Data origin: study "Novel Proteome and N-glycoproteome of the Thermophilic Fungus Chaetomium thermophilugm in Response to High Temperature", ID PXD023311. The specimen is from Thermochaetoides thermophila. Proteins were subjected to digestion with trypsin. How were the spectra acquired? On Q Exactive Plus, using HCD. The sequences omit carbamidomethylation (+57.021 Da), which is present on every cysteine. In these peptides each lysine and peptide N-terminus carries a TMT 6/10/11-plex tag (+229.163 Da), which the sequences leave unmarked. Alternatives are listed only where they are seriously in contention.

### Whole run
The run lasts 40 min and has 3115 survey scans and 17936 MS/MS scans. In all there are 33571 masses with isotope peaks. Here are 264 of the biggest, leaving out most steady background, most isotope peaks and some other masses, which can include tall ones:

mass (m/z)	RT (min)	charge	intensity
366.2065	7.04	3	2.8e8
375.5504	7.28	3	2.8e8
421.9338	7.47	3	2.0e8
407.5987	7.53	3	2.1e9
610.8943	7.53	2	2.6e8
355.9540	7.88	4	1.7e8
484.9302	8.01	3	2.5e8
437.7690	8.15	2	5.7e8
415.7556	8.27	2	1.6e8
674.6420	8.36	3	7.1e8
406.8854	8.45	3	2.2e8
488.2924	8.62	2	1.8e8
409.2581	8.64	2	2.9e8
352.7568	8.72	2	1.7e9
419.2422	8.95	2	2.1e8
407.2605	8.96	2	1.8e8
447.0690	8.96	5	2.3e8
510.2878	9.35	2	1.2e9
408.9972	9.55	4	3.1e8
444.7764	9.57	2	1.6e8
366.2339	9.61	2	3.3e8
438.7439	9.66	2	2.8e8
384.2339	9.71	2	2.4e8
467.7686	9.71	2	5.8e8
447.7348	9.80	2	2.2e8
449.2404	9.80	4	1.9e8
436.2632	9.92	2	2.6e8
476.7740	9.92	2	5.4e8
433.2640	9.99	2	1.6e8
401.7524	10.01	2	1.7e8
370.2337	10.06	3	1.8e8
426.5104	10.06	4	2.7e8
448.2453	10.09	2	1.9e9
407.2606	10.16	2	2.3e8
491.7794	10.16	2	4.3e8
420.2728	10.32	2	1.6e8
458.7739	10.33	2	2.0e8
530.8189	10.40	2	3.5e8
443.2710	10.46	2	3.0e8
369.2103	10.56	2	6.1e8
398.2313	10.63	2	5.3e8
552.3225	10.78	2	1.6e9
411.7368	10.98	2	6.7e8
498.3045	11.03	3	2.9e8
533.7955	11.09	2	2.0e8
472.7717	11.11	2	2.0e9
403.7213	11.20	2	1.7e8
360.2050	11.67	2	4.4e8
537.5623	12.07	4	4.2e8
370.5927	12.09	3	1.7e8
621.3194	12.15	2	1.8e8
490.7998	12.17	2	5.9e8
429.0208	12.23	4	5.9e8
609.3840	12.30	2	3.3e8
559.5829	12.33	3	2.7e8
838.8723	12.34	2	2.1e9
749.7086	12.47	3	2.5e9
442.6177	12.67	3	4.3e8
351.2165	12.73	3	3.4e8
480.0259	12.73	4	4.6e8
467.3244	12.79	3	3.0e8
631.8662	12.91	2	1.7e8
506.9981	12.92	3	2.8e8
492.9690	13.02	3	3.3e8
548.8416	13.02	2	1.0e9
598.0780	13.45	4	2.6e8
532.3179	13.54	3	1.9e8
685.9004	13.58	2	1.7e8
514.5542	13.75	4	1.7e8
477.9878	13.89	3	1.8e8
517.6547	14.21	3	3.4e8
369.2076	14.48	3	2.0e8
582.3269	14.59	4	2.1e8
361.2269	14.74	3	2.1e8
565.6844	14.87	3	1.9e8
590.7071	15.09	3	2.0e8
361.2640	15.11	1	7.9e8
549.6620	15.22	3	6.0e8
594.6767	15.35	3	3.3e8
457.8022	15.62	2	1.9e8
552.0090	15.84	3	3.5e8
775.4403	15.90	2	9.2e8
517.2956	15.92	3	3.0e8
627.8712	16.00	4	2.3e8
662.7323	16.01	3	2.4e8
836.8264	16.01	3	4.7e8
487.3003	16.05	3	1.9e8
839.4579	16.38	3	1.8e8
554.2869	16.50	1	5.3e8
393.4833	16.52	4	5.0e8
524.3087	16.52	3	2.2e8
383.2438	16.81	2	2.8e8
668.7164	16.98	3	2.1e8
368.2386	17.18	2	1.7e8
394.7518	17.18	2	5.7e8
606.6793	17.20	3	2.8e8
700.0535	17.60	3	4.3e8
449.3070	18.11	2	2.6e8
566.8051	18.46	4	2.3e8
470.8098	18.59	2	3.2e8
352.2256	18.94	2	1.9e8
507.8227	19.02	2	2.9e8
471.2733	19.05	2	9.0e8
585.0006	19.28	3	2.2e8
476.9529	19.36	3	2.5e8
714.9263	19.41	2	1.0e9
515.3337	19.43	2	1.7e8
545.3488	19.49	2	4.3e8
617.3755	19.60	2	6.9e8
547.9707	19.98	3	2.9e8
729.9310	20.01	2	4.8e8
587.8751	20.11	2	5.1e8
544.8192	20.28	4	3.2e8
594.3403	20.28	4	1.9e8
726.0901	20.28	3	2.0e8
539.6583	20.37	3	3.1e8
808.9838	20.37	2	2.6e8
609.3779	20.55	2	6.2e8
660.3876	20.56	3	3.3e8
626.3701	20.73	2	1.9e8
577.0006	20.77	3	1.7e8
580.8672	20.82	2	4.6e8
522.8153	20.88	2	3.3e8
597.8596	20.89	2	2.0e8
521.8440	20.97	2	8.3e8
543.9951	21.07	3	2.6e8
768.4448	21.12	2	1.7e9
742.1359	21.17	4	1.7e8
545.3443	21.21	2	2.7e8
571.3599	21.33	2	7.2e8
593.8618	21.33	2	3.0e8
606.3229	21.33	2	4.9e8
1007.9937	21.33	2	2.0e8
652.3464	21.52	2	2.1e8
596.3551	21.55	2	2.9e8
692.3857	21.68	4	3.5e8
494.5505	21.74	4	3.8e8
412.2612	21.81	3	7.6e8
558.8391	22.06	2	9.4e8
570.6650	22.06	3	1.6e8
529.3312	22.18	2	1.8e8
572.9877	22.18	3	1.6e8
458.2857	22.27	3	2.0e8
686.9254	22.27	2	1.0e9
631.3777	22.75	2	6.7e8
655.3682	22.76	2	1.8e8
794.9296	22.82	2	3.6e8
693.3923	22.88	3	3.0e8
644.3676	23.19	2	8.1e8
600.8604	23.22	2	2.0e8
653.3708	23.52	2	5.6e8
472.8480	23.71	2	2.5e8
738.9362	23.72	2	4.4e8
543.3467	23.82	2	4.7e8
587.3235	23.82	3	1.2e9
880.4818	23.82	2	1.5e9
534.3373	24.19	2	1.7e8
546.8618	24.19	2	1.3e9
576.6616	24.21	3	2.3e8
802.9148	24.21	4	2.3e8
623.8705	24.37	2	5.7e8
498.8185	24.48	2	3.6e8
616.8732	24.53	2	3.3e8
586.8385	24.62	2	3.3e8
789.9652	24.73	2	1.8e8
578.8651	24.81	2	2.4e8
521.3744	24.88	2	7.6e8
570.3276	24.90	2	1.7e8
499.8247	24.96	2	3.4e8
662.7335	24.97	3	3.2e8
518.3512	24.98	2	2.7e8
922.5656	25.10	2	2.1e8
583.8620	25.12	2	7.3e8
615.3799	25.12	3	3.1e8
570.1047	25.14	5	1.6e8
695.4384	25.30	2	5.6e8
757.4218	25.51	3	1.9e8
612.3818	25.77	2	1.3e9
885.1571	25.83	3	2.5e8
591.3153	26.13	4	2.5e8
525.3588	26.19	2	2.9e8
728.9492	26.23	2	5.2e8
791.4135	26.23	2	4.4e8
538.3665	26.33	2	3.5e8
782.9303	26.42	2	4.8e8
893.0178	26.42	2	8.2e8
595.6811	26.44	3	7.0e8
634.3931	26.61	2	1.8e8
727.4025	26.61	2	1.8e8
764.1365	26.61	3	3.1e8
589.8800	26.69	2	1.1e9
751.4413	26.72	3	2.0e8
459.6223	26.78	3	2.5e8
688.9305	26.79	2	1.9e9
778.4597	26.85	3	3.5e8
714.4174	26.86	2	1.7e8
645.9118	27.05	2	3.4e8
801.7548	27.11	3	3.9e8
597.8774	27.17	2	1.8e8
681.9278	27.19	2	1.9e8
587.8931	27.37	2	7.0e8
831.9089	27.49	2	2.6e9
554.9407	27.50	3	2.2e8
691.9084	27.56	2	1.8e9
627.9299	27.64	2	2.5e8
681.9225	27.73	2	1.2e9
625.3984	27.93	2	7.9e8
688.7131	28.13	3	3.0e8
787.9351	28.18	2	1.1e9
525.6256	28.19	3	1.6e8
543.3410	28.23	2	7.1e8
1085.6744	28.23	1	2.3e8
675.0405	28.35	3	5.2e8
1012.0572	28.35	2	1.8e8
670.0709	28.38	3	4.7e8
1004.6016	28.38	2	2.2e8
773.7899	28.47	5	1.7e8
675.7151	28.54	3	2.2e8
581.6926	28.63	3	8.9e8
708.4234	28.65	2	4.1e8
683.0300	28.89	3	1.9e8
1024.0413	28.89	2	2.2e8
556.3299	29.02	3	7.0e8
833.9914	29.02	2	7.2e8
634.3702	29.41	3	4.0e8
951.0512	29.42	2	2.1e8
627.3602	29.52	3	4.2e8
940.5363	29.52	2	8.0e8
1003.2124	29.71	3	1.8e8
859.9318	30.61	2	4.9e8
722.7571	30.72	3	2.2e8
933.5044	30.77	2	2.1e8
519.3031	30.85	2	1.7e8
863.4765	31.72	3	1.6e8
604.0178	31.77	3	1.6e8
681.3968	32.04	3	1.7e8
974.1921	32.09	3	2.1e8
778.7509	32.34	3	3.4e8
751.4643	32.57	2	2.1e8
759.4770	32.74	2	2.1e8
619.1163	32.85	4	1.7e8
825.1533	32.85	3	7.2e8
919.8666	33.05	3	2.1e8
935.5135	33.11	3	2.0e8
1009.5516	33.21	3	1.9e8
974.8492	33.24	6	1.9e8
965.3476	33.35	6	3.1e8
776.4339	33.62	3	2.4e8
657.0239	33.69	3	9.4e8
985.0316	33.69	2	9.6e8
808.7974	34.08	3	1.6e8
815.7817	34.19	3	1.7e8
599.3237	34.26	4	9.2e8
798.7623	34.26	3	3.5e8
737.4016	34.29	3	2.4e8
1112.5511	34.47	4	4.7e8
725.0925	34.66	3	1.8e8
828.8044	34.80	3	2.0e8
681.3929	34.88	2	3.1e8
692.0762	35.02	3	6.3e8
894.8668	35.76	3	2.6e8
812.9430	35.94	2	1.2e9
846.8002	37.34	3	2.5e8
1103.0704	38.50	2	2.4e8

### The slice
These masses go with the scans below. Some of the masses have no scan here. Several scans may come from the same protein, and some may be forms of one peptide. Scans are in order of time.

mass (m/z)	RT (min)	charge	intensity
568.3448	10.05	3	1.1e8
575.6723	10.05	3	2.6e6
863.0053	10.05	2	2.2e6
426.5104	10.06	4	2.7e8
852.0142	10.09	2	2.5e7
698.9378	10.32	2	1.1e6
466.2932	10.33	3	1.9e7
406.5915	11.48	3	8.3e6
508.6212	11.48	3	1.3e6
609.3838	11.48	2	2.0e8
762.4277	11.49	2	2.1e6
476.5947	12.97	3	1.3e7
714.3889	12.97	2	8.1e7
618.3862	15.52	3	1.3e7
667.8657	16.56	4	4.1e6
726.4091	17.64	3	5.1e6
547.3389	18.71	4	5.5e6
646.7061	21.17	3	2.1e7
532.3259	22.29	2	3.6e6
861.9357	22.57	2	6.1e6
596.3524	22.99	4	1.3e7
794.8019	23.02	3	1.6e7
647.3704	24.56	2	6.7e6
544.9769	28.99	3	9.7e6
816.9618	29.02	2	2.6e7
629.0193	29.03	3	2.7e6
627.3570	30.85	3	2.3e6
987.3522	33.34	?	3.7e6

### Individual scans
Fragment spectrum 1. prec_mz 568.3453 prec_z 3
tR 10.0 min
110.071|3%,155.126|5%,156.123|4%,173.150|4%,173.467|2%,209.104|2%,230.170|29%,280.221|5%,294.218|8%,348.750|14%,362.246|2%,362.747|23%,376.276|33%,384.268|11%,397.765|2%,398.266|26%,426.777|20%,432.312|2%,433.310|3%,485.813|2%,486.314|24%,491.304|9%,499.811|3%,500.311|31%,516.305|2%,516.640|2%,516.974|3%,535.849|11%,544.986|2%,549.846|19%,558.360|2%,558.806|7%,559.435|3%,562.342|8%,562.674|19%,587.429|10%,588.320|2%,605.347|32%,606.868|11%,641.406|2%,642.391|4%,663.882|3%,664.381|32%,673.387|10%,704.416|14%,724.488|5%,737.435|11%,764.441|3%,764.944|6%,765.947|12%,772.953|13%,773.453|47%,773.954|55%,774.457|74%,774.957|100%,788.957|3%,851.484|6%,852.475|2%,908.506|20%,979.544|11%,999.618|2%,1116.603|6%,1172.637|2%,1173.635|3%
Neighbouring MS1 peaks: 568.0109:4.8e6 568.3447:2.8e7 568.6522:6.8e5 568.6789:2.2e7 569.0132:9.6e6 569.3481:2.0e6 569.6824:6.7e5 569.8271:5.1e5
Assignments: 376.28 -> y1 +K | 491.30 -> y2 +D | 605.35 -> y3 +N | 704.42 -> y4 +V | 851.48 -> y5 +F | 908.51 -> y6 +G | 979.54 -> y7 +A | 1116.60 -> y8 +H | 558.81 -> y8^2 | 587.43 -> b1 +K | 294.22 -> b1^2 | 724.49 -> b2 +H | 362.75 -> b2^2 | 398.27 -> b3^2 +A | 426.78 -> b4^2 +G | 999.62 -> b5 +F | 500.31 -> b5^2 | 549.85 -> b6^2 +V | 606.87 -> b7^2 +N | 664.38 -> b8^2 +D | 588.32 -> y3-17 | 559.44 -> a1 | 562.34 -> precursor-18^3 | 562.67 -> precursor-17^3 | 209.10 -> internal HA | 110.07 -> Imm-H | 230.17 -> tag ion
Possible sequences:
* KHAGFVNDK: very high
Protein: Putative 60S ribosomal protein (CTHT_0070250, G0SHJ6, Chaetomium thermophilum)

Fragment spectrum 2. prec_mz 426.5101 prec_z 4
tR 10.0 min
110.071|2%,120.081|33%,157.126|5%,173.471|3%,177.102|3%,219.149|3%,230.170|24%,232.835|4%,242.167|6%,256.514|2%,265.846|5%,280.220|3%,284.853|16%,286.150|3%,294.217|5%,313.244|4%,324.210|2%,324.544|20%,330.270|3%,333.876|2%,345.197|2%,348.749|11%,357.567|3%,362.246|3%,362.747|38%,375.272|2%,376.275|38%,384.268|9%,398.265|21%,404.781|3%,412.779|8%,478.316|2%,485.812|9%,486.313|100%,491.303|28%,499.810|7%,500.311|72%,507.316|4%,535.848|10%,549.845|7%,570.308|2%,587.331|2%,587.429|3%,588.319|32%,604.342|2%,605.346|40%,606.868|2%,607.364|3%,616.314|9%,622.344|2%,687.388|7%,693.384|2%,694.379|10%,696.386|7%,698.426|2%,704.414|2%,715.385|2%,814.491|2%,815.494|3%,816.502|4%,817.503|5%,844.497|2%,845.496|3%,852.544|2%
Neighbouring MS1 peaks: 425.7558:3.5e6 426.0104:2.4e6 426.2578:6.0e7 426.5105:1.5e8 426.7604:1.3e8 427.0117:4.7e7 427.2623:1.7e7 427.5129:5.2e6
Same neutral mass as scan 1, in a different charge state and at about the same time. The peaks in common include scan 1's b3^2, b5^2, b6^2, b7^2, y1, y2, y3 and y4.
Assignments: 376.28 -> y1 +K | 491.30 -> y2 +D | 605.35 -> y3 +N | 704.41 -> y4 +V | 587.43 -> b1 +K | 294.22 -> b1^2 | 362.75 -> b2^2 +H | 242.17 -> b2^3 | 398.27 -> b3^2 +A | 265.85 -> b3^3 | 852.54 -> b4 +G | 284.85 -> b4^3 | 500.31 -> b5^2 +F | 333.88 -> b5^3 | 549.85 -> b6^2 +V | 606.87 -> b7^2 +N | 587.33 -> y3-18 | 588.32 -> y3-17 | 687.39 -> y4-17 | 110.07 -> Imm-H | 120.08 -> Imm-F | 230.17 -> tag ion
Possible sequences:
* KHAGFVNDK: very high
Protein: Putative 60S ribosomal protein (CTHT_0070250, G0SHJ6, Chaetomium thermophilum)

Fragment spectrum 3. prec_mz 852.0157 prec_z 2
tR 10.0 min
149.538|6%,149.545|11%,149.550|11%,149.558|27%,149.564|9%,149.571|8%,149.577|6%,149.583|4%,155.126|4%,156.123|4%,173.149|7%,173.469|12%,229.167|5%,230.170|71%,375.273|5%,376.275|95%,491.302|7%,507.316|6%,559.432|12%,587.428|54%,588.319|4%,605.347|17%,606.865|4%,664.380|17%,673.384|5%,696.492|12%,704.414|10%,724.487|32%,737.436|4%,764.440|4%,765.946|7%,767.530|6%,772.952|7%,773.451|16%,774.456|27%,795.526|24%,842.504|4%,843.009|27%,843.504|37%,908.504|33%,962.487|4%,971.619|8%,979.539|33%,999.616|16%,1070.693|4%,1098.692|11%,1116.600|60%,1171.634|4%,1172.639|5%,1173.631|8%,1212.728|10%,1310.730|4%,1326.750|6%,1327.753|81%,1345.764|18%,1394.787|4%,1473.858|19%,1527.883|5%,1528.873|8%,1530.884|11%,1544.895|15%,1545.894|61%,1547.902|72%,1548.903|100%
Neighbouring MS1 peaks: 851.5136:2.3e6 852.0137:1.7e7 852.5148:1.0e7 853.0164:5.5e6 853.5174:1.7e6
The same neutral mass as scan 1, at another charge and at about the same time. Shared peaks include that scan's b8^2, y1, y2, y3, y4, y6, y7 and y8.
Assignments: 376.28 -> y1 +K | 491.30 -> y2 +D | 605.35 -> y3 +N | 704.41 -> y4 +V | 908.50 -> y6 +GF | 979.54 -> y7 +A | 1116.60 -> y8 +H | 587.43 -> b1 +K | 724.49 -> b2 +H | 795.53 -> b3 +A | 999.62 -> b5 +GF | 1098.69 -> b6 +V | 1212.73 -> b7 +N | 606.87 -> b7^2 | 1327.75 -> b8 +D | 664.38 -> b8^2 | 588.32 -> y3-17 | 1310.73 -> b8-17 | 559.43 -> a1 | 696.49 -> a2 | 767.53 -> a3 | 971.62 -> a5 | 1070.69 -> a6 | 843.01 -> precursor-18^2 | 843.50 -> precursor-17^2 | 230.17 -> tag ion
Possible sequences:
* KHAGFVNDK: very high
Protein: Putative 60S ribosomal protein (CTHT_0070250, G0SHJ6, Chaetomium thermophilum)

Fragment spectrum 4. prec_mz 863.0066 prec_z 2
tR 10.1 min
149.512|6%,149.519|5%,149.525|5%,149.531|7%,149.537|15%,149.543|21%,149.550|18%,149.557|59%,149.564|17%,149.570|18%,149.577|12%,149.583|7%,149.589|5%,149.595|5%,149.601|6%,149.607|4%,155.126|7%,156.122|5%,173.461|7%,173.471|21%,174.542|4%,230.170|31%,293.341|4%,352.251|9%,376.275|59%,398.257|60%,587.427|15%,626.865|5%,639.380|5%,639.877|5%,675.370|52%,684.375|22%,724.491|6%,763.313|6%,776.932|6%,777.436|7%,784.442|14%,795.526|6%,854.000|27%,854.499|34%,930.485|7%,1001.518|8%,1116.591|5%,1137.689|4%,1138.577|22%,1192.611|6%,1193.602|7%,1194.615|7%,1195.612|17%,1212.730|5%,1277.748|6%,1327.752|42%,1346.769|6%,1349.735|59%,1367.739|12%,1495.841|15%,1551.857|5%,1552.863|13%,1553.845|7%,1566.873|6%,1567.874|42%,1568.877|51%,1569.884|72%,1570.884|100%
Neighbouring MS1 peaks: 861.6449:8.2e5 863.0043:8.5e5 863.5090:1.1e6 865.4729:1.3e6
Relative to scan 3, this peptide measures about 21.98 Da heavier. The peaks in common include that scan's b1, b2, b3, b7 and y1. Shifted by that mass, divided by the ion's charge: that scan's b8 to 1349.74, b8^2 to 675.37, y6 to 930.49, y7 to 1001.52, y8 to 1138.58.
Assignments: 376.28 -> y1 +K | 930.49 -> y6 | 1001.52 -> y7 +A | 1138.58 -> y8 +H | 587.43 -> b1 +K | 724.49 -> b2 +H | 795.53 -> b3 +A | 1212.73 -> b7 | 1349.74 -> b8 +D[Cation:Na] | 675.37 -> b8^2 | 854.00 -> precursor-18^2 | 854.50 -> precursor-17^2 | 230.17 -> tag ion
Possible sequences:
* KHAGFVNDK + a sodium ion in place of a proton (+21.982 Da) (site open): high
Protein: Putative 60S ribosomal protein (CTHT_0070250, G0SHJ6, Chaetomium thermophilum)

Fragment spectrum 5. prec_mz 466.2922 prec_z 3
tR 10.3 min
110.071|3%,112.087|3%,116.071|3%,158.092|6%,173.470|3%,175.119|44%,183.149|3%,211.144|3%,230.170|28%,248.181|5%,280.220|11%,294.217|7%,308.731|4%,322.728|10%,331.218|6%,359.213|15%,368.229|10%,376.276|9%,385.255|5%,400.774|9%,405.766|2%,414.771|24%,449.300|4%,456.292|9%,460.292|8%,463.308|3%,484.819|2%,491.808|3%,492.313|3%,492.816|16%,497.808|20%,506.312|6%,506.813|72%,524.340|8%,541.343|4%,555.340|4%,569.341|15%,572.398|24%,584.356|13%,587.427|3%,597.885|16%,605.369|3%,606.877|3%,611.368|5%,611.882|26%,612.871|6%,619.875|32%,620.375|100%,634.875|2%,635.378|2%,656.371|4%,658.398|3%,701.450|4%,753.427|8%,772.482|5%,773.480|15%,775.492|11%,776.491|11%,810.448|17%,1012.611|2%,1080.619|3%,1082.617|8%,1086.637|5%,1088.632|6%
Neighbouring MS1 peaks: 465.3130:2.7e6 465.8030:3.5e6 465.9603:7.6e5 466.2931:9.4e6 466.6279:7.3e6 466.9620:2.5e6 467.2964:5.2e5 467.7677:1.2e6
Assignments: 175.12 -> y1 +R | 385.26 -> y3 +PL | 569.34 -> y5 +PS | 656.37 -> y6 +S | 753.43 -> y7 +P | 810.45 -> y8 +G | 587.43 -> b1 +K | 294.22 -> b1^2 | 322.73 -> b2^2 +G | 414.77 -> b4^2 +PS | 1012.61 -> b6 +PS | 506.81 -> b6^2 | 555.34 -> b7^2 +P | 611.88 -> b8^2 +L | 158.09 -> y1-17 | 368.23 -> y3-17 | 405.77 -> b4-18^2 | 497.81 -> b6-18^2 | 460.29 -> precursor-18^3 | 112.09 -> Imm-R-17 | 230.17 -> tag ion
Possible sequences:
* KGPSPSPLR: very high
Protein: Putative transport protein (CTHT_0049650, G0SBB7, Chaetomium thermophilum)

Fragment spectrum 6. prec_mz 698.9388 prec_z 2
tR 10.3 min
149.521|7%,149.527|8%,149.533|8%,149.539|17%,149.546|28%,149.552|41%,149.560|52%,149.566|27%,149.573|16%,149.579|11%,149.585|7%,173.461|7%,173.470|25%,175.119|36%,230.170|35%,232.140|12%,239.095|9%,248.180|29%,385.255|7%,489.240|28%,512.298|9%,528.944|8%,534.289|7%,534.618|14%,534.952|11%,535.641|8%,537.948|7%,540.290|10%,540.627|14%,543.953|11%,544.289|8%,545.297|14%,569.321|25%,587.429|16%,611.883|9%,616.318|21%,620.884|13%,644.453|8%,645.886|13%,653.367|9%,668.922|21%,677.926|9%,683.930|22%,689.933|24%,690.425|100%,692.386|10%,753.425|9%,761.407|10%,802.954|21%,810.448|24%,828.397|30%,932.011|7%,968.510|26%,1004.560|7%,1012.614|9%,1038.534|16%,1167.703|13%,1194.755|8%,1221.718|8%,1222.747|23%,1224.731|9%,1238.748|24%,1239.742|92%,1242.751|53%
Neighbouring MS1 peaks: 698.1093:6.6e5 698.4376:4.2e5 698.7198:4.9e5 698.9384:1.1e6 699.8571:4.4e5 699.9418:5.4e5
Same neutral mass as scan 5, at another charge and at about the same time. The peaks in common include that scan's b1, b6, b8^2, y1, y3, y7 and y8.
Assignments: 175.12 -> y1 +R | 385.26 -> y3 +PL | 753.43 -> y7 | 810.45 -> y8 +G | 587.43 -> b1 +K | 644.45 -> b2 +G | 1012.61 -> b6 | 1222.75 -> b8 +PL | 611.88 -> b8^2 | 1194.76 -> a8 | 689.93 -> precursor-18^2 | 690.43 -> precursor-17^2 | 230.17 -> tag ion
Possible sequences:
* KGPSPSPLR: high
Protein: Putative transport protein (CTHT_0049650, G0SBB7, Chaetomium thermophilum)

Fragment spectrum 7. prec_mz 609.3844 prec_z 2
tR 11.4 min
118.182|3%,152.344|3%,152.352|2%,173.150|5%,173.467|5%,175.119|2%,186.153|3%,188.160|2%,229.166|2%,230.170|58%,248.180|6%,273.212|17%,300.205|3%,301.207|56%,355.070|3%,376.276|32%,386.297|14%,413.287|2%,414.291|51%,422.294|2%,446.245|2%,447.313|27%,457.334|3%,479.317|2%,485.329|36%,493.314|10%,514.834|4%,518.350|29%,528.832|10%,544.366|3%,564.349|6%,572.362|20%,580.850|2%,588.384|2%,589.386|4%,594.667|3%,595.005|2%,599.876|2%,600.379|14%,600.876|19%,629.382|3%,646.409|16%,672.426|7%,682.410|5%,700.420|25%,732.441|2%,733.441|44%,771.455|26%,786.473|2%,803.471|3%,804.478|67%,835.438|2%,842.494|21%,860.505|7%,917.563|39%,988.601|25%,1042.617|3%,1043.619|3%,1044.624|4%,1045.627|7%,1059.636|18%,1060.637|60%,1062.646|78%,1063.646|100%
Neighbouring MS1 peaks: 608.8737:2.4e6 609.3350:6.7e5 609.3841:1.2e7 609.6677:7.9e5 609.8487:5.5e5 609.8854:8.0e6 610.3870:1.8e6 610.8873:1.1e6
Assignments: 376.28 -> y1 +K | 447.31 -> y2 +A | 518.35 -> y3 +A | 646.41 -> y4 +Q | 733.44 -> y5 +S | 804.48 -> y6 +A | 917.56 -> y7 +I | 301.21 -> b1 +A | 414.29 -> b2 +I | 485.33 -> b3 +A | 572.36 -> b4 +S | 700.42 -> b5 +Q | 771.46 -> b6 +A | 842.49 -> b7 +A | 629.38 -> y4-17 | 786.47 -> y6-18 | 682.41 -> b5-18 | 273.21 -> a1 | 386.30 -> a2 | 457.33 -> a3 | 544.37 -> a4 | 672.43 -> a5 | 600.38 -> precursor-18^2 | 600.88 -> precursor-17^2 | 230.17 -> tag ion
Possible sequences:
* AIASQAAK: very high
Protein: Putative 60S ribosomal protein (CTHT_0070250, G0SHJ6, Chaetomium thermophilum)

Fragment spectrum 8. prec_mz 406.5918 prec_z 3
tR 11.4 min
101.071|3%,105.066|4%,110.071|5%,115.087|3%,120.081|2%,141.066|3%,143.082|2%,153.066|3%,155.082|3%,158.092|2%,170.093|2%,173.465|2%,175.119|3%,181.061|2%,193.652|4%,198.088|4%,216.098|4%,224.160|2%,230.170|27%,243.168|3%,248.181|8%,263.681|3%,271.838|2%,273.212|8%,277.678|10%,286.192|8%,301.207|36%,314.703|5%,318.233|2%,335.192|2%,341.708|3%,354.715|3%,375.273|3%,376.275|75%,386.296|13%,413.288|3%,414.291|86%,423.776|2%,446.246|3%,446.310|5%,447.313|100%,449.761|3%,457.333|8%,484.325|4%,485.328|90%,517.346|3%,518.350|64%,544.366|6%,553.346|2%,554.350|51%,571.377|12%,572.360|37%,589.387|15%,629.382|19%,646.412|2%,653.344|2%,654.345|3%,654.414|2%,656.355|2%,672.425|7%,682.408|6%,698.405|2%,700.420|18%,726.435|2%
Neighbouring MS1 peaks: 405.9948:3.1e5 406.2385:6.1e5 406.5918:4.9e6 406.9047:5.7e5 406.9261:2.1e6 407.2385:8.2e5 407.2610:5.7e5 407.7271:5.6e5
Same neutral mass as scan 7, at another charge and at about the same time. The peaks in common include that scan's b2, b3, b4, b5, y1, y2, y3 and y4.
Assignments: 376.28 -> y1 +K | 447.31 -> y2 +A | 224.16 -> y2^2 | 518.35 -> y3 +A | 646.41 -> y4 +Q | 301.21 -> b1 +A | 414.29 -> b2 +I | 485.33 -> b3 +A | 572.36 -> b4 +S | 700.42 -> b5 +Q | 629.38 -> y4-17 | 554.35 -> b4-18 | 682.41 -> b5-18 | 273.21 -> a1 | 386.30 -> a2 | 457.33 -> a3 | 544.37 -> a4 | 672.43 -> a5 | 115.09 -> internal AA-28 | 143.08 -> internal AA | 198.09 -> internal SQ-18 | 216.10 -> internal SQ | 101.07 -> Imm-Q | 230.17 -> tag ion
Possible sequences:
* AIASQAAK: very high
Protein: Putative 60S ribosomal protein (CTHT_0070250, G0SHJ6, Chaetomium thermophilum)

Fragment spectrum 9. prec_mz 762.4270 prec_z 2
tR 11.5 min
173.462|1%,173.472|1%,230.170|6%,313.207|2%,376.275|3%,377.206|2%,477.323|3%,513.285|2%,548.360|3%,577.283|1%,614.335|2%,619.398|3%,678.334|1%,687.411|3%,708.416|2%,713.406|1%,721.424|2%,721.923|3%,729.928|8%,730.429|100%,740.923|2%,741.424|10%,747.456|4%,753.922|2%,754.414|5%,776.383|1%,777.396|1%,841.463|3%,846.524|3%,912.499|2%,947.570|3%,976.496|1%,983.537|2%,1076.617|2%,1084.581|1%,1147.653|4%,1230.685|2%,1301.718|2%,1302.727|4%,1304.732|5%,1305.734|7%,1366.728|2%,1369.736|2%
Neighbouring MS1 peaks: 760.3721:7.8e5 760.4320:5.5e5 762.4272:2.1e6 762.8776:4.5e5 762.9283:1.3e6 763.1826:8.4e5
Assignments: 376.28 -> y1 +K | 477.32 -> y2 +T | 548.36 -> y3 +A | 619.40 -> y4 +A | 747.46 -> y5 +Q | 846.52 -> y6 +V | 947.57 -> y7 +T | 1076.62 -> y8 +E | 1147.65 -> y9 +A | 377.21 -> b1 +M[Oxidation] | 577.28 -> b3 +AE | 678.33 -> b4 +T | 777.40 -> b5 +V | 976.50 -> b7 +QA | 730.43 -> y5-17 | 513.29 -> b3-64 | 614.34 -> b4-64 | 713.41 -> b5-64 | 841.46 -> b6-64 | 912.50 -> b7-64 | 983.54 -> b8-64 | 1084.58 -> b9-64 | 753.92 -> precursor-17^2 | 230.17 -> tag ion
Possible sequences:
* M[Oxidation]AETVQAATK: very high
Protein: U3 small nucleolar ribonucleoprotein protein IMP3 (CTHT_0052200, G0SDL4, Chaetomium thermophilum)

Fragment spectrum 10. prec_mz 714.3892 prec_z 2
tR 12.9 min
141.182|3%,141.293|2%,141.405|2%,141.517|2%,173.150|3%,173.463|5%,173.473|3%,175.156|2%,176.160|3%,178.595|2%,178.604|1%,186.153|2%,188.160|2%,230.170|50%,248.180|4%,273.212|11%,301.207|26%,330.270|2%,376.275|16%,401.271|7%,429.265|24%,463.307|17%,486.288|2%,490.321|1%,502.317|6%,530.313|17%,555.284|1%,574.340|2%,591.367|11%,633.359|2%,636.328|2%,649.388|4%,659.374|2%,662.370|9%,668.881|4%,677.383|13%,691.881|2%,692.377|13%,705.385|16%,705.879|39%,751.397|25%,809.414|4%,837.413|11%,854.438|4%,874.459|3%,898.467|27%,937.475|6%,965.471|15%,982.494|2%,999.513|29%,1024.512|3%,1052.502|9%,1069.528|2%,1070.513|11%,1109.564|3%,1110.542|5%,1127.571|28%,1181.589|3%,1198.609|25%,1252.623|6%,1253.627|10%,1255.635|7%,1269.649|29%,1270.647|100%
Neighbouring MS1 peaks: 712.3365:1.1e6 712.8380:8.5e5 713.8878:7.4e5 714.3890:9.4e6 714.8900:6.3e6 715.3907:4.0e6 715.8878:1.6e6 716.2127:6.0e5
Assignments: 376.28 -> y1 +K | 463.31 -> y2 +S | 591.37 -> y3 +Q | 751.40 -> y4 +C | 898.47 -> y5 +F | 999.51 -> y6 +T | 1127.57 -> y7 +Q | 301.21 -> b1 +A | 429.27 -> b2 +Q | 530.31 -> b3 +T | 677.38 -> b4 +F | 837.41 -> b5 +C | 965.47 -> b6 +Q | 1052.50 -> b7 +S | 574.34 -> y3-17 | 982.49 -> y6-17 | 1109.56 -> y7-18 | 1110.54 -> y7-17 | 555.28 -> y7-18^2 | 659.37 -> b4-18 | 273.21 -> a1 | 401.27 -> a2 | 502.32 -> a3 | 649.39 -> a4 | 809.41 -> a5 | 937.48 -> a6 | 1024.51 -> a7 | 705.39 -> precursor-18^2 | 705.88 -> precursor-17^2 | 230.17 -> tag ion
Possible sequences:
* AQTFCQSK: very high
Protein: Rab small monomeric GTPase-like protein (CTHT_0065990, G0SGE1, Chaetomium thermophilum)

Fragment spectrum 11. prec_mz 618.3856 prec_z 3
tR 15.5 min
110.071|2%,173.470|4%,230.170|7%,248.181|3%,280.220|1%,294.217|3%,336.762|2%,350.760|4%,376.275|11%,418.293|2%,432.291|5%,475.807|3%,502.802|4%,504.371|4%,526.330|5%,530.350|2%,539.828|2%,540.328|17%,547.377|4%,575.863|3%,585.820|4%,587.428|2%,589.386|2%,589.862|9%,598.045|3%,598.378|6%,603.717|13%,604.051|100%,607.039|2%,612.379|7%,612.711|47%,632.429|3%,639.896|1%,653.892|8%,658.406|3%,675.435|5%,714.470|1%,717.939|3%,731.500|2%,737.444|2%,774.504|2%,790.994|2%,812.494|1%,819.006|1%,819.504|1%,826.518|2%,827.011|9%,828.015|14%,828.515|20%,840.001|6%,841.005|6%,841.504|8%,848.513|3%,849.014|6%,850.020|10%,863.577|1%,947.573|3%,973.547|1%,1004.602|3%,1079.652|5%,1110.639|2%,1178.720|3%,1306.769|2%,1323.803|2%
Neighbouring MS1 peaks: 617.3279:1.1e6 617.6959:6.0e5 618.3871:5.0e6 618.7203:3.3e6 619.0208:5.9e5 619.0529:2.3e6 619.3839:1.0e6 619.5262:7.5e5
Assignments: nothing assigned
Possible sequences: not identified

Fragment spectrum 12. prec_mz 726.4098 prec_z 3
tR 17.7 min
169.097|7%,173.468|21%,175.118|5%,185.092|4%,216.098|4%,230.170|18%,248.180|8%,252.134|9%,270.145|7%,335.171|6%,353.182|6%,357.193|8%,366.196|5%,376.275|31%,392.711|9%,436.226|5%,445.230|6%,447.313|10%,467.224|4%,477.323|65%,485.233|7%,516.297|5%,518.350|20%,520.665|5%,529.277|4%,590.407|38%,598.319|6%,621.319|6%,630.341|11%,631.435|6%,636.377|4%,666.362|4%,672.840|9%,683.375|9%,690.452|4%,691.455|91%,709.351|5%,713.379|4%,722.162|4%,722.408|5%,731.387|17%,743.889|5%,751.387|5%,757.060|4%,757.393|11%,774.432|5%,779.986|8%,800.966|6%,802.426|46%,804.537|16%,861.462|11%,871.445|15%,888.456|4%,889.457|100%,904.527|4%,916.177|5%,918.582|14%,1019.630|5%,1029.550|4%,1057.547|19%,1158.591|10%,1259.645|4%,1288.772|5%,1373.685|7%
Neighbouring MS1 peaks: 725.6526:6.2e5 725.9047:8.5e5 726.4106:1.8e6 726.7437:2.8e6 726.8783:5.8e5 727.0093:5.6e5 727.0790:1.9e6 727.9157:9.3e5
Assignments: 376.28 -> y1 +K | 477.32 -> y2 +T | 590.41 -> y3 +I | 691.46 -> y4 +T | 804.54 -> y5 +I | 918.58 -> y6 +N | 1019.63 -> y7 +T | 1288.77 -> y10 +PAT | 516.30 -> b3 +ATN | 630.34 -> b4 +N | 731.39 -> b5 +T | 802.43 -> b6 +A | 889.46 -> b7 +S | 1057.55 -> b9 +PA | 1158.59 -> b10 +T | 1259.65 -> b11 +T | 1373.69 -> b12 +N | 636.38 -> y10-17^2 | 713.38 -> b5-18 | 871.45 -> b7-18 | 774.43 -> a6 | 861.46 -> a7 | 1029.55 -> a9 | 169.10 -> internal PA | 185.09 -> internal SP | 216.10 -> internal TN | 252.13 -> internal PAT-18 | 270.15 -> internal PAT | 485.23 -> internal PATTN | 598.32 -> internal PATTNI | 230.17 -> tag ion
Possible sequences:
* ATNNTASPATTNITITK: very high
Protein: Insecticidal crystal toxin domain-containing protein (CTHT_0001460, G0RZ25, Chaetomium thermophilum)

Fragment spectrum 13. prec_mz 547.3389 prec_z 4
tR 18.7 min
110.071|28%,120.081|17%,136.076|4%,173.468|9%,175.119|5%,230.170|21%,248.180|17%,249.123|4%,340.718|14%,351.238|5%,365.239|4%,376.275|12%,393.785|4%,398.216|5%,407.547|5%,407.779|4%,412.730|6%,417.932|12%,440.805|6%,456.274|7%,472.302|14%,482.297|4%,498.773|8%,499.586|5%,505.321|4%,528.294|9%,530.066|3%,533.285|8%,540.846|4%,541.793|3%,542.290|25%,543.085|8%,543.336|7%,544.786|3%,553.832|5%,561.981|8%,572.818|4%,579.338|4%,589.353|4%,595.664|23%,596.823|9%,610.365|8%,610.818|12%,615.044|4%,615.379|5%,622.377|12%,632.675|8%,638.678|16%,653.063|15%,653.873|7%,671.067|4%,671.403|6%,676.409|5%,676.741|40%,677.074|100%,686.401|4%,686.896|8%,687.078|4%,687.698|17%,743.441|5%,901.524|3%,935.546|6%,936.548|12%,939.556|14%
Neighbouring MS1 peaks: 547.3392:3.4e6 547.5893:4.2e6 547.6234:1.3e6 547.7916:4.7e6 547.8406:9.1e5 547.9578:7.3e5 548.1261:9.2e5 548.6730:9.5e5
Assignments: 376.28 -> y1 +K | 440.81 -> y3^2 +FK | 505.32 -> y4^2 +E | 540.85 -> y5^2 +A | 622.38 -> y6^2 +Y | 686.90 -> y7^2 +E | 743.44 -> y8^2 +L | 615.04 -> y9^3 +K | 351.24 -> b2^2 +NK | 407.78 -> b3^2 +L | 472.30 -> b4^2 +E | 553.83 -> b5^2 +Y | 589.35 -> b6^2 +A | 653.87 -> b7^2 +E | 543.09 -> precursor-17^4 | 120.08 -> Imm-F | 136.08 -> Imm-Y | 230.17 -> tag ion | 543.34 -> precursor-17^4 M+1 | 615.38 -> y9^3 M+1
Possible sequences:
* NKLEYAEFKK: very high
Protein: AMMECR1 domain-containing protein (CTHT_0017190, G0S2G9, Chaetomium thermophilum)

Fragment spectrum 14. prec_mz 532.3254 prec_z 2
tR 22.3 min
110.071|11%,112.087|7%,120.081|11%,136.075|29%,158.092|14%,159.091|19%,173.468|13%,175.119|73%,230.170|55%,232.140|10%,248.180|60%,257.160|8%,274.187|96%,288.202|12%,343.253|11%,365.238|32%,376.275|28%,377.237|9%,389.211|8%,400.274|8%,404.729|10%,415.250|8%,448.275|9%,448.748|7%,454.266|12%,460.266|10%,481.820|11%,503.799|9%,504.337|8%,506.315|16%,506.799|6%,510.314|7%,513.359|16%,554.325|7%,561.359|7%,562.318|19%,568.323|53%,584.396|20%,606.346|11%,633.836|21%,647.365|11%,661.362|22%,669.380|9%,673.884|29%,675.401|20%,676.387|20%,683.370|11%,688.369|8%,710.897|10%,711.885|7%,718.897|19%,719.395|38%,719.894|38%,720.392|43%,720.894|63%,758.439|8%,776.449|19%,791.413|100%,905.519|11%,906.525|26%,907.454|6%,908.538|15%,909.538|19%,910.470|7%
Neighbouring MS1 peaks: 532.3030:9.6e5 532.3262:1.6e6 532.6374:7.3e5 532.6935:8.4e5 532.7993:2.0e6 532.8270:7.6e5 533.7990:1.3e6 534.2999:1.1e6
Assignments: 175.12 -> y1 +R | 288.20 -> y2 +L | 415.25 -> b2 +NA | 562.32 -> b3 +F | 675.40 -> b4 +I | 776.45 -> b5 +T | 158.09 -> y1-17 | 758.44 -> b5-18 | 112.09 -> Imm-R-17 | 120.08 -> Imm-F | 230.17 -> tag ion
Possible sequences:
* NAFITLR: moderate
Protein: Uncharacterized protein (CTHT_0074570, G0SI56, Chaetomium thermophilum), if the peptide is right
Probable second peptide in the scan: FALDDVR, 2+, precursor 532.80. Ions: 274.19 -> y2 | 389.21 -> y3 | 448.28 -> b2 | 561.36 -> b3 | 676.39 -> b4 | 791.41 -> b5

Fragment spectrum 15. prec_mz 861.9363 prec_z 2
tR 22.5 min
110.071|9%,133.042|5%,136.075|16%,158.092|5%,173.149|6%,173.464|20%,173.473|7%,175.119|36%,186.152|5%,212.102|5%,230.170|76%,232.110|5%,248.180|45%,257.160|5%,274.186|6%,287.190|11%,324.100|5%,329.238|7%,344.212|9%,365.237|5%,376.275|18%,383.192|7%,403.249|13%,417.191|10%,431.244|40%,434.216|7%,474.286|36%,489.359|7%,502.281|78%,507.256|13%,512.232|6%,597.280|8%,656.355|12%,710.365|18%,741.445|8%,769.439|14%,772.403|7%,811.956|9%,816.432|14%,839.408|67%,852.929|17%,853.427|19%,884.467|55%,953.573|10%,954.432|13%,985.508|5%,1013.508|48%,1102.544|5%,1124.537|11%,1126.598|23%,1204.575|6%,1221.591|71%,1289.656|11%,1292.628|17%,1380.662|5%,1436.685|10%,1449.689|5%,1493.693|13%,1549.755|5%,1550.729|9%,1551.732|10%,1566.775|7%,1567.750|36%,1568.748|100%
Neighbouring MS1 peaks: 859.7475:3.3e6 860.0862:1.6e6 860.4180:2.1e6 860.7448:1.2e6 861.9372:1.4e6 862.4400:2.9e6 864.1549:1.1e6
Assignments: 175.12 -> y1 +R | 274.19 -> y2 +V | 434.22 -> y3 +C | 597.28 -> y4 +Y | 710.37 -> y5 +I | 839.41 -> y6 +E | 954.43 -> y7 +D | 1124.54 -> y9 +GI | 1221.59 -> y10 +P | 1292.63 -> y11 +A | 1436.69 -> y13 +GS | 287.19 -> b1 +G | 344.21 -> b2 +G | 431.24 -> b3 +S | 502.28 -> b4 +A | 656.36 -> b6 +PG | 769.44 -> b7 +I | 884.47 -> b8 +D | 1013.51 -> b9 +E | 1126.60 -> b10 +I | 1289.66 -> b11 +Y | 1449.69 -> b12 +C | 158.09 -> y1-17 | 257.16 -> y2-17 | 417.19 -> y3-17 | 1204.58 -> y10-17 | 403.25 -> a3 | 474.29 -> a4 | 741.45 -> a7 | 985.51 -> a9 | 852.93 -> precursor-18^2 | 853.43 -> precursor-17^2 | 324.10 -> internal YC | 383.19 -> internal PGID | 512.23 -> internal PGIDE | 133.04 -> Imm-C(cam) | 136.08 -> Imm-Y | 230.17 -> tag ion
Possible sequences:
* GGSAPGIDEIYCVR: very high
Protein: Insecticidal crystal toxin domain-containing protein (CTHT_0001460, G0RZ25, Chaetomium thermophilum)

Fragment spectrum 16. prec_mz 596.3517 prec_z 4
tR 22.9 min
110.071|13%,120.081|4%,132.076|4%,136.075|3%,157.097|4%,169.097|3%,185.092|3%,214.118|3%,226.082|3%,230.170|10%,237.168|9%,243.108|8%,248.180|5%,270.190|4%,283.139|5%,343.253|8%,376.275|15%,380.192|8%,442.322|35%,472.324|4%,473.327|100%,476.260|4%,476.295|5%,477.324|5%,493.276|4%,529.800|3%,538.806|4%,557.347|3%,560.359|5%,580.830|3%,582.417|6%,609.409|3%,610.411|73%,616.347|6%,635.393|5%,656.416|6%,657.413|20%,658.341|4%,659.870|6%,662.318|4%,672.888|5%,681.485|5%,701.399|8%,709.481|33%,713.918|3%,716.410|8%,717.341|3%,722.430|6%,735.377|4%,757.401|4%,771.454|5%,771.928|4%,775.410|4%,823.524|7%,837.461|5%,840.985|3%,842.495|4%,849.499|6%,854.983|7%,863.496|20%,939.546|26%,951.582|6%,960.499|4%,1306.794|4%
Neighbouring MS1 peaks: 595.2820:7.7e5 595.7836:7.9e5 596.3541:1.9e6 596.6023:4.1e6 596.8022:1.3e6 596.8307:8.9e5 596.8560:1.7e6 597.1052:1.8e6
Assignments: 376.28 -> y1 +K | 473.33 -> y2 +P | 237.17 -> y2^2 | 560.36 -> y3 +S | 657.41 -> y4 +P | 771.45 -> y5 +N | 842.50 -> y6 +A | 939.55 -> y7 +P | 538.81 -> y8^2 +H | 659.87 -> y10^2 +EL | 716.41 -> y11^2 +I | 837.46 -> y13^2 +NQ | 343.25 -> b1 +I | 442.32 -> b2 +V | 610.41 -> b4 +PA | 709.48 -> b5 +V | 823.52 -> b6 +N | 951.58 -> b7 +Q | 1306.79 -> b10 +IEL | 722.43 -> b11^2 +H | 863.50 -> b14^2 +PAN | 529.80 -> y8-18^2 | 771.93 -> y12-17^2 | 713.92 -> b11-17^2 | 854.98 -> b14-17^2 | 582.42 -> a4 | 681.49 -> a5 | 157.10 -> internal PS-28 | 169.10 -> internal PA | 185.09 -> internal PS | 214.12 -> internal VN | 243.11 -> internal NQ | 283.14 -> internal PAN | 380.19 -> internal ELH | 493.28 -> internal IELH | 110.07 -> Imm-H | 230.17 -> tag ion
Possible sequences:
* IVPAVNQIELHPANPSPK: very high
Protein: Reductase-like protein (CTHT_0035900, G0S725, Chaetomium thermophilum)

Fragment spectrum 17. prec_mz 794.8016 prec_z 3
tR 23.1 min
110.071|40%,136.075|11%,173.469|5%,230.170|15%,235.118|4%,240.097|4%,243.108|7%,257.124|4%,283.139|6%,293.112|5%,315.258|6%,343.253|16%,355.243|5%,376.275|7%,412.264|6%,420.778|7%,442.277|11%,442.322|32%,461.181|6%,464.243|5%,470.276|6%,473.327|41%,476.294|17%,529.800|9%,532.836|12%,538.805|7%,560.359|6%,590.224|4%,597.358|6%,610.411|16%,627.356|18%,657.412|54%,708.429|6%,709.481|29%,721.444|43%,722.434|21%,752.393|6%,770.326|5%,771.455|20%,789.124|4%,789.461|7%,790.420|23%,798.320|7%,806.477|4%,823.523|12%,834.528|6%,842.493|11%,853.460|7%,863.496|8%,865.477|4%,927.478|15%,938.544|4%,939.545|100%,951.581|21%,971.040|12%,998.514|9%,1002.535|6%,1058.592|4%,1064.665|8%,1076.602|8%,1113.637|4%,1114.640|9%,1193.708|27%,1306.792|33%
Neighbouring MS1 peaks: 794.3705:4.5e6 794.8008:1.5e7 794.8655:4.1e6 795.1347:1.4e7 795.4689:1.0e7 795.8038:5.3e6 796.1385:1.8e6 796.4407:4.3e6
The same neutral mass as scan 16, in a different charge state and at about the same time. Shared peaks include that scan's y1, y2, y3, y4, y5, y6, y7 and y8^2.
Assignments: 376.28 -> y1 +K | 473.33 -> y2 +P | 560.36 -> y3 +S | 657.41 -> y4 +P | 771.46 -> y5 +N | 842.49 -> y6 +A | 939.55 -> y7 +P | 470.28 -> y7^2 | 1076.60 -> y8 +H | 538.81 -> y8^2 | 971.04 -> y16^2 | 343.25 -> b1 +I | 442.32 -> b2 +V | 610.41 -> b4 +PA | 709.48 -> b5 +V | 823.52 -> b6 +N | 951.58 -> b7 +Q | 1064.67 -> b8 +I | 1193.71 -> b9 +E | 1306.79 -> b10 +L | 722.43 -> b11^2 +H | 806.48 -> b13^2 +PA | 863.50 -> b14^2 +N | 1058.59 -> y8-18 | 529.80 -> y8-18^2 | 315.26 -> a1 | 789.12 -> precursor-17^3 | 235.12 -> internal HP | 243.11 -> internal NQ | 283.14 -> internal PAN | 110.07 -> Imm-H | 230.17 -> tag ion | 789.46 -> precursor-17^3 M+1
Possible sequences:
* IVPAVNQIELHPANPSPK: very high
Protein: Reductase-like protein (CTHT_0035900, G0S725, Chaetomium thermophilum)

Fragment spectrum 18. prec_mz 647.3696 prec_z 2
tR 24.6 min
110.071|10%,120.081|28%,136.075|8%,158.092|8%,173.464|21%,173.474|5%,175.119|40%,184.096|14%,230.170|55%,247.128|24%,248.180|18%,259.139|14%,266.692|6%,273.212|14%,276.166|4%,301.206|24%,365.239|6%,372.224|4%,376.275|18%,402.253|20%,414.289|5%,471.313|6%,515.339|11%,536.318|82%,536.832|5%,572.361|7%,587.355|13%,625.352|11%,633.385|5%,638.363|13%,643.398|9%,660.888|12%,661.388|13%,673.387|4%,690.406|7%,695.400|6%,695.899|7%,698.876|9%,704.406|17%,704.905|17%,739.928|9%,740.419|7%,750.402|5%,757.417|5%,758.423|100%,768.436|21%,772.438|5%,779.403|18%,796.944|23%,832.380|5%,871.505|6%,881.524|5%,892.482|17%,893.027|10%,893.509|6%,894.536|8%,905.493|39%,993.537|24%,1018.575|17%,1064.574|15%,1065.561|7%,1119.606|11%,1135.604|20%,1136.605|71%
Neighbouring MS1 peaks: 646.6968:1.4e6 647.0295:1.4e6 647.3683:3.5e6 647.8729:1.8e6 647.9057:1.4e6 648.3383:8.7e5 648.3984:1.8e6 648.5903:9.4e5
Assignments: 175.12 -> y1 +R | 276.17 -> y2 +T | 536.32 -> y4 +FL | 779.40 -> y7 +GAD | 892.48 -> y8 +I | 993.54 -> y9 +T | 301.21 -> b1 +A | 402.25 -> b2 +T | 515.34 -> b3 +I | 572.36 -> b4 +G | 643.40 -> b5 +A | 758.42 -> b6 +D | 905.49 -> b7 +F | 1018.58 -> b8 +L | 158.09 -> y1-17 | 259.14 -> y2-17 | 372.22 -> y3-17 | 740.42 -> b6-18 | 273.21 -> a1 | 638.36 -> precursor-18^2 | 120.08 -> Imm-F | 230.17 -> tag ion
Possible sequences:
* ATIGADFLTR: very high
Protein: Rab small monomeric GTPase-like protein (CTHT_0065990, G0SGE1, Chaetomium thermophilum)

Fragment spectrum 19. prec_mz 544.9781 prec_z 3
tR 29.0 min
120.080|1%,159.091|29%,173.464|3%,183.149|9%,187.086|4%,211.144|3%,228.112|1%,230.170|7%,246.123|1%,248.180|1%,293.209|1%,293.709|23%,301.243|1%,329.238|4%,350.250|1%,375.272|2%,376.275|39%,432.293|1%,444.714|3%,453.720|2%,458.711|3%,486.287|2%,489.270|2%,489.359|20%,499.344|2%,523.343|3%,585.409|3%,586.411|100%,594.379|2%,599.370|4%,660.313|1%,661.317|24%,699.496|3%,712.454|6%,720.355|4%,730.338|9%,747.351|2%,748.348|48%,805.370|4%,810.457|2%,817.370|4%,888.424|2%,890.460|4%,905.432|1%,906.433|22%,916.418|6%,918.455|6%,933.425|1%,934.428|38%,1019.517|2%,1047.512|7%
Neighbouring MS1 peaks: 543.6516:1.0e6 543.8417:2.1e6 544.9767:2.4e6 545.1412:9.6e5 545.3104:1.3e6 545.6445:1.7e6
Assignments: 376.28 -> y1 +K | 489.36 -> y2 +I | 586.41 -> y3 +P | 293.71 -> y3^2 | 699.50 -> y4 +L | 350.25 -> y4^2 | 329.24 -> b1 +V | 489.27 -> b2 +C | 661.32 -> b4 +GD | 748.35 -> b5 +S | 934.43 -> b6 +W | 1047.51 -> b7 +L | 730.34 -> b5-18 | 916.42 -> b6-18 | 301.24 -> a1 | 720.36 -> a5 | 906.43 -> a6 | 1019.52 -> a7 | 183.15 -> internal LP-28 | 211.14 -> internal LP | 159.09 -> Imm-W | 230.17 -> tag ion
Possible sequences:
* VCGDSWLPIK: very high
Protein: Reductase-like protein (CTHT_0035900, G0S725, Chaetomium thermophilum)

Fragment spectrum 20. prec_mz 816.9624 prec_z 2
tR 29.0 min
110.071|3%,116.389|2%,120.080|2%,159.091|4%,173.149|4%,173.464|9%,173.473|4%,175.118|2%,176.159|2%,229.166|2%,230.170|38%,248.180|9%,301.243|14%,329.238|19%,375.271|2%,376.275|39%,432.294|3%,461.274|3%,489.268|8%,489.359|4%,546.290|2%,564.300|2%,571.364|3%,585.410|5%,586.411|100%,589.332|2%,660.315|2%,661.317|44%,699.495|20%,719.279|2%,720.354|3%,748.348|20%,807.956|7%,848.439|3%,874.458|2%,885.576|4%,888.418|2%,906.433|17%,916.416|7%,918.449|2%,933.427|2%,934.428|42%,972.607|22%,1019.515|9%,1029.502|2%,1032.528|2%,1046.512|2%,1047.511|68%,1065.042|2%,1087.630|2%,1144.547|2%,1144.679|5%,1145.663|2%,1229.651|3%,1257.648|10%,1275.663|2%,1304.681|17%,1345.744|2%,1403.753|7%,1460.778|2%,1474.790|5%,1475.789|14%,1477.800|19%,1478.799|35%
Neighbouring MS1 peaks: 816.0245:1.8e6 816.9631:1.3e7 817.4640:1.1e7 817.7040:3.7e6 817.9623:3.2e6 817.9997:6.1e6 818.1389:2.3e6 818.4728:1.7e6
The same neutral mass as scan 19, at another charge and at about the same time. The peaks in common include that scan's b4, b5, b6, b7, y1, y2, y3 and y4.
Assignments: 376.28 -> y1 +K | 489.36 -> y2 +I | 586.41 -> y3 +P | 699.50 -> y4 +L | 885.58 -> y5 +W | 972.61 -> y6 +S | 1087.63 -> y7 +D | 1304.68 -> y9 +CG | 329.24 -> b1 +V | 489.27 -> b2 +C | 546.29 -> b3 +G | 661.32 -> b4 +D | 748.35 -> b5 +S | 934.43 -> b6 +W | 1047.51 -> b7 +L | 1257.65 -> b9 +PI | 916.42 -> b6-18 | 1029.50 -> b7-18 | 301.24 -> a1 | 461.27 -> a2 | 720.35 -> a5 | 906.43 -> a6 | 1019.52 -> a7 | 1229.65 -> a9 | 807.96 -> precursor-18^2 | 159.09 -> Imm-W | 230.17 -> tag ion
Possible sequences:
* VCGDSWLPIK: very high
Protein: Reductase-like protein (CTHT_0035900, G0S725, Chaetomium thermophilum)

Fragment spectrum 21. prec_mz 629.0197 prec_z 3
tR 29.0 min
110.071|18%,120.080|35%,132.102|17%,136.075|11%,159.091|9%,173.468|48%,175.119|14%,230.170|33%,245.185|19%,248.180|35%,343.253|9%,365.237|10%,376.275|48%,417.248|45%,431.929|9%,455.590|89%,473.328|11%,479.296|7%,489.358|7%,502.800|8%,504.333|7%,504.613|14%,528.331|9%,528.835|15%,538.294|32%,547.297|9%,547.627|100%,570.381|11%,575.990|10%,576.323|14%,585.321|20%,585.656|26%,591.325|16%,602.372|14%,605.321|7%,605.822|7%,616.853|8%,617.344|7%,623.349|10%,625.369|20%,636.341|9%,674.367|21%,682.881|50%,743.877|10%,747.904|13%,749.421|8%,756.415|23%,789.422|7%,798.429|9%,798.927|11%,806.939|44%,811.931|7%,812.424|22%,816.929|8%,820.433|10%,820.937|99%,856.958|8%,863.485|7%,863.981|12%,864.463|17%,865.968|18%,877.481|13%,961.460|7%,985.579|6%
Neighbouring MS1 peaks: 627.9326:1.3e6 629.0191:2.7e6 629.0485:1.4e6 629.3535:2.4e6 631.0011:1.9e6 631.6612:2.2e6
Assignments: 132.10 -> y1 +L | 245.19 -> y2 +L | 625.37 -> b6^2 | 682.88 -> b7^2 +D | 756.42 -> b8^2 +F | 820.94 -> b9^2 +E | 877.48 -> b10^2 +L | 502.80 -> b4-17^2 | 616.85 -> b6-17^2 | 674.37 -> b7-17^2 | 747.90 -> b8-17^2 | 811.93 -> b9-18^2 | 812.42 -> b9-17^2 | 365.24 -> a1 | 623.35 -> precursor-17^3 | 120.08 -> Imm-F | 136.08 -> Imm-Y | 230.17 -> tag ion
Possible sequences:
* YRDKLDDFELL: moderate
Protein: U3 small nucleolar ribonucleoprotein protein IMP3 (CTHT_0052200, G0SDL4, Chaetomium thermophilum), if the peptide is right

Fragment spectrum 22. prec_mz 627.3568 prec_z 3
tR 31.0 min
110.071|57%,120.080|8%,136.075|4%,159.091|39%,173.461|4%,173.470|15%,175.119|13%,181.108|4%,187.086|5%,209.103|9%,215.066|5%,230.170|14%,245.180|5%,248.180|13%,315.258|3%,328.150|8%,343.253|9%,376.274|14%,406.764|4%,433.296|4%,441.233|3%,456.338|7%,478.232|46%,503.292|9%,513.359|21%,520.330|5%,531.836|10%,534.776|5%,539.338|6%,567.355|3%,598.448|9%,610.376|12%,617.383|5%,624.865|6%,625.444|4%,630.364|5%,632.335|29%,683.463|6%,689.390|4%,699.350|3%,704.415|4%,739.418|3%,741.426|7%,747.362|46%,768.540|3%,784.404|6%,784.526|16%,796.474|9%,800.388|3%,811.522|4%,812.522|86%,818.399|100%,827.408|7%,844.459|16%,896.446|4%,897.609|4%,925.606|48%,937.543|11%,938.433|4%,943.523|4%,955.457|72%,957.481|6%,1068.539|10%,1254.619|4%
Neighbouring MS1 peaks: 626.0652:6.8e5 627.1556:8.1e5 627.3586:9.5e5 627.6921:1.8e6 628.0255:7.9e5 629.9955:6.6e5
Assignments: 175.12 -> y1 +R | 503.29 -> y4 +TNI | 632.34 -> y5 +E | 747.36 -> y6 +D | 818.40 -> y7 +A | 955.46 -> y8 +H | 478.23 -> y8^2 | 1068.54 -> y9 +I | 534.78 -> y9^2 | 1254.62 -> y10 +W | 343.25 -> b1 +I | 456.34 -> b2 +I | 513.36 -> b3 +G | 812.52 -> b5 +LW | 925.61 -> b6 +I | 531.84 -> b7^2 +H | 567.36 -> b8^2 +A | 624.87 -> b9^2 +D | 689.39 -> b10^2 +E | 800.39 -> y7-18 | 938.43 -> y8-17 | 315.26 -> a1 | 784.53 -> a5 | 897.61 -> a6 | 181.11 -> internal HA-28 | 209.10 -> internal HA | 110.07 -> Imm-H | 159.09 -> Imm-W | 230.17 -> tag ion
Possible sequences:
* IIGLWIHADETNIR: very high
Protein: M7G(5')pppn diphosphatase-like protein (CTHT_0068900, G0SH67, Chaetomium thermophilum)
Probable second peptide in the scan: TGEIVDVPVGPELLGR, 3+, precursor 627.36. Ions: 630.36 -> b4 | 741.43 -> y7 | 844.46 -> b6 | 937.54 -> y9 | 943.52 -> b7

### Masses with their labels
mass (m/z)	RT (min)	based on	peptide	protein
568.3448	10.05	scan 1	KHAGFVNDK	Putative 60S ribosomal protein (G0SHJ6)
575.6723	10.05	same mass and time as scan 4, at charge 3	KHAGFVNDK and a sodium ion in place of a proton (+21.982 Da), position not fixed by the fragments	Putative 60S ribosomal protein (G0SHJ6)
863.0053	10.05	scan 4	KHAGFVNDK plus a sodium ion in place of a proton (+21.982 Da), site not determined	Putative 60S ribosomal protein (G0SHJ6)
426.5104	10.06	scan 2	KHAGFVNDK	Putative 60S ribosomal protein (G0SHJ6)
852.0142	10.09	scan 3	KHAGFVNDK	Putative 60S ribosomal protein (G0SHJ6)
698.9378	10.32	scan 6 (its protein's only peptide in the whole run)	KGPSPSPLR	Putative transport protein (G0SBB7) (rests on one peptide)
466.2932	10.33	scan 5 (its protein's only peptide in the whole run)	KGPSPSPLR	Putative transport protein (G0SBB7) (rests on one peptide)
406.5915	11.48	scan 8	AIASQAAK	Putative 60S ribosomal protein (G0SHJ6)
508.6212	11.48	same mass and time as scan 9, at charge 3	M[Oxidation]AETVQAATK	U3 small nucleolar ribonucleoprotein protein IMP3 (G0SDL4)
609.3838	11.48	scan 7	AIASQAAK	Putative 60S ribosomal protein (G0SHJ6)
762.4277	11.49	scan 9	M[Oxidation]AETVQAATK	U3 small nucleolar ribonucleoprotein protein IMP3 (G0SDL4)
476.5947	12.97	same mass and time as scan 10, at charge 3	AQTFCQSK	Rab small monomeric GTPase-like protein (G0SGE1)
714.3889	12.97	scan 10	AQTFCQSK	Rab small monomeric GTPase-like protein (G0SGE1)
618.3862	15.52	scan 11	unknown	-
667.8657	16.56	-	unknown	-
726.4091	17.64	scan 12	ATNNTASPATTNITITK	Insecticidal crystal toxin domain-containing protein (G0RZ25)
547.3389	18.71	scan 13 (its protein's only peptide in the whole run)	NKLEYAEFKK	AMMECR1 domain-containing protein (G0S2G9) (rests on one peptide)
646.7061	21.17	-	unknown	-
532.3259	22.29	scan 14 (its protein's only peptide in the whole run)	NAFITLR (uncertain)	Uncharacterized protein (G0SI56), if the peptide is right (rests on one peptide)
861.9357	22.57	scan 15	GGSAPGIDEIYCVR	Insecticidal crystal toxin domain-containing protein (G0RZ25)
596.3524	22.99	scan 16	IVPAVNQIELHPANPSPK	Reductase-like protein (G0S725)
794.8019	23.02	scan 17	IVPAVNQIELHPANPSPK	Reductase-like protein (G0S725)
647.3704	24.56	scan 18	ATIGADFLTR	Rab small monomeric GTPase-like protein (G0SGE1)
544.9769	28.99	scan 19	VCGDSWLPIK	Reductase-like protein (G0S725)
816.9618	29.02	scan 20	VCGDSWLPIK	Reductase-like protein (G0S725)
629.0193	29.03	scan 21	YRDKLDDFELL (uncertain)	U3 small nucleolar ribonucleoprotein protein IMP3 (G0SDL4), if the peptide is right
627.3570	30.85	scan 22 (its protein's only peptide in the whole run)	IIGLWIHADETNIR	M7G(5')pppn diphosphatase-like protein (G0SH67) (rests on one peptide)
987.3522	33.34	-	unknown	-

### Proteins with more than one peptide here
- Scans 1, 2, 3, 4, 7 and 8: 2 peptides of Putative 60S ribosomal protein (CTHT_0070250, G0SHJ6, Chaetomium thermophilum). These scans cover residues 42-50 and 93-100 of its 147 residues.
- Scans 10 and 18: 2 peptides of Rab small monomeric GTPase-like protein (CTHT_0065990, G0SGE1, Chaetomium thermophilum). These scans cover residues 39-48 and 141-148 of its 205 residues.
- Scans 12 and 15: 2 peptides of Insecticidal crystal toxin domain-containing protein (CTHT_0001460, G0RZ25, Chaetomium thermophilum). These scans cover residues 124-137 and 282-298 of its 404 residues.
- Scans 16, 17, 19 and 20: 2 peptides of Reductase-like protein (CTHT_0035900, G0S725, Chaetomium thermophilum). These scans cover residues 170-187 and 282-291 of its 298 residues.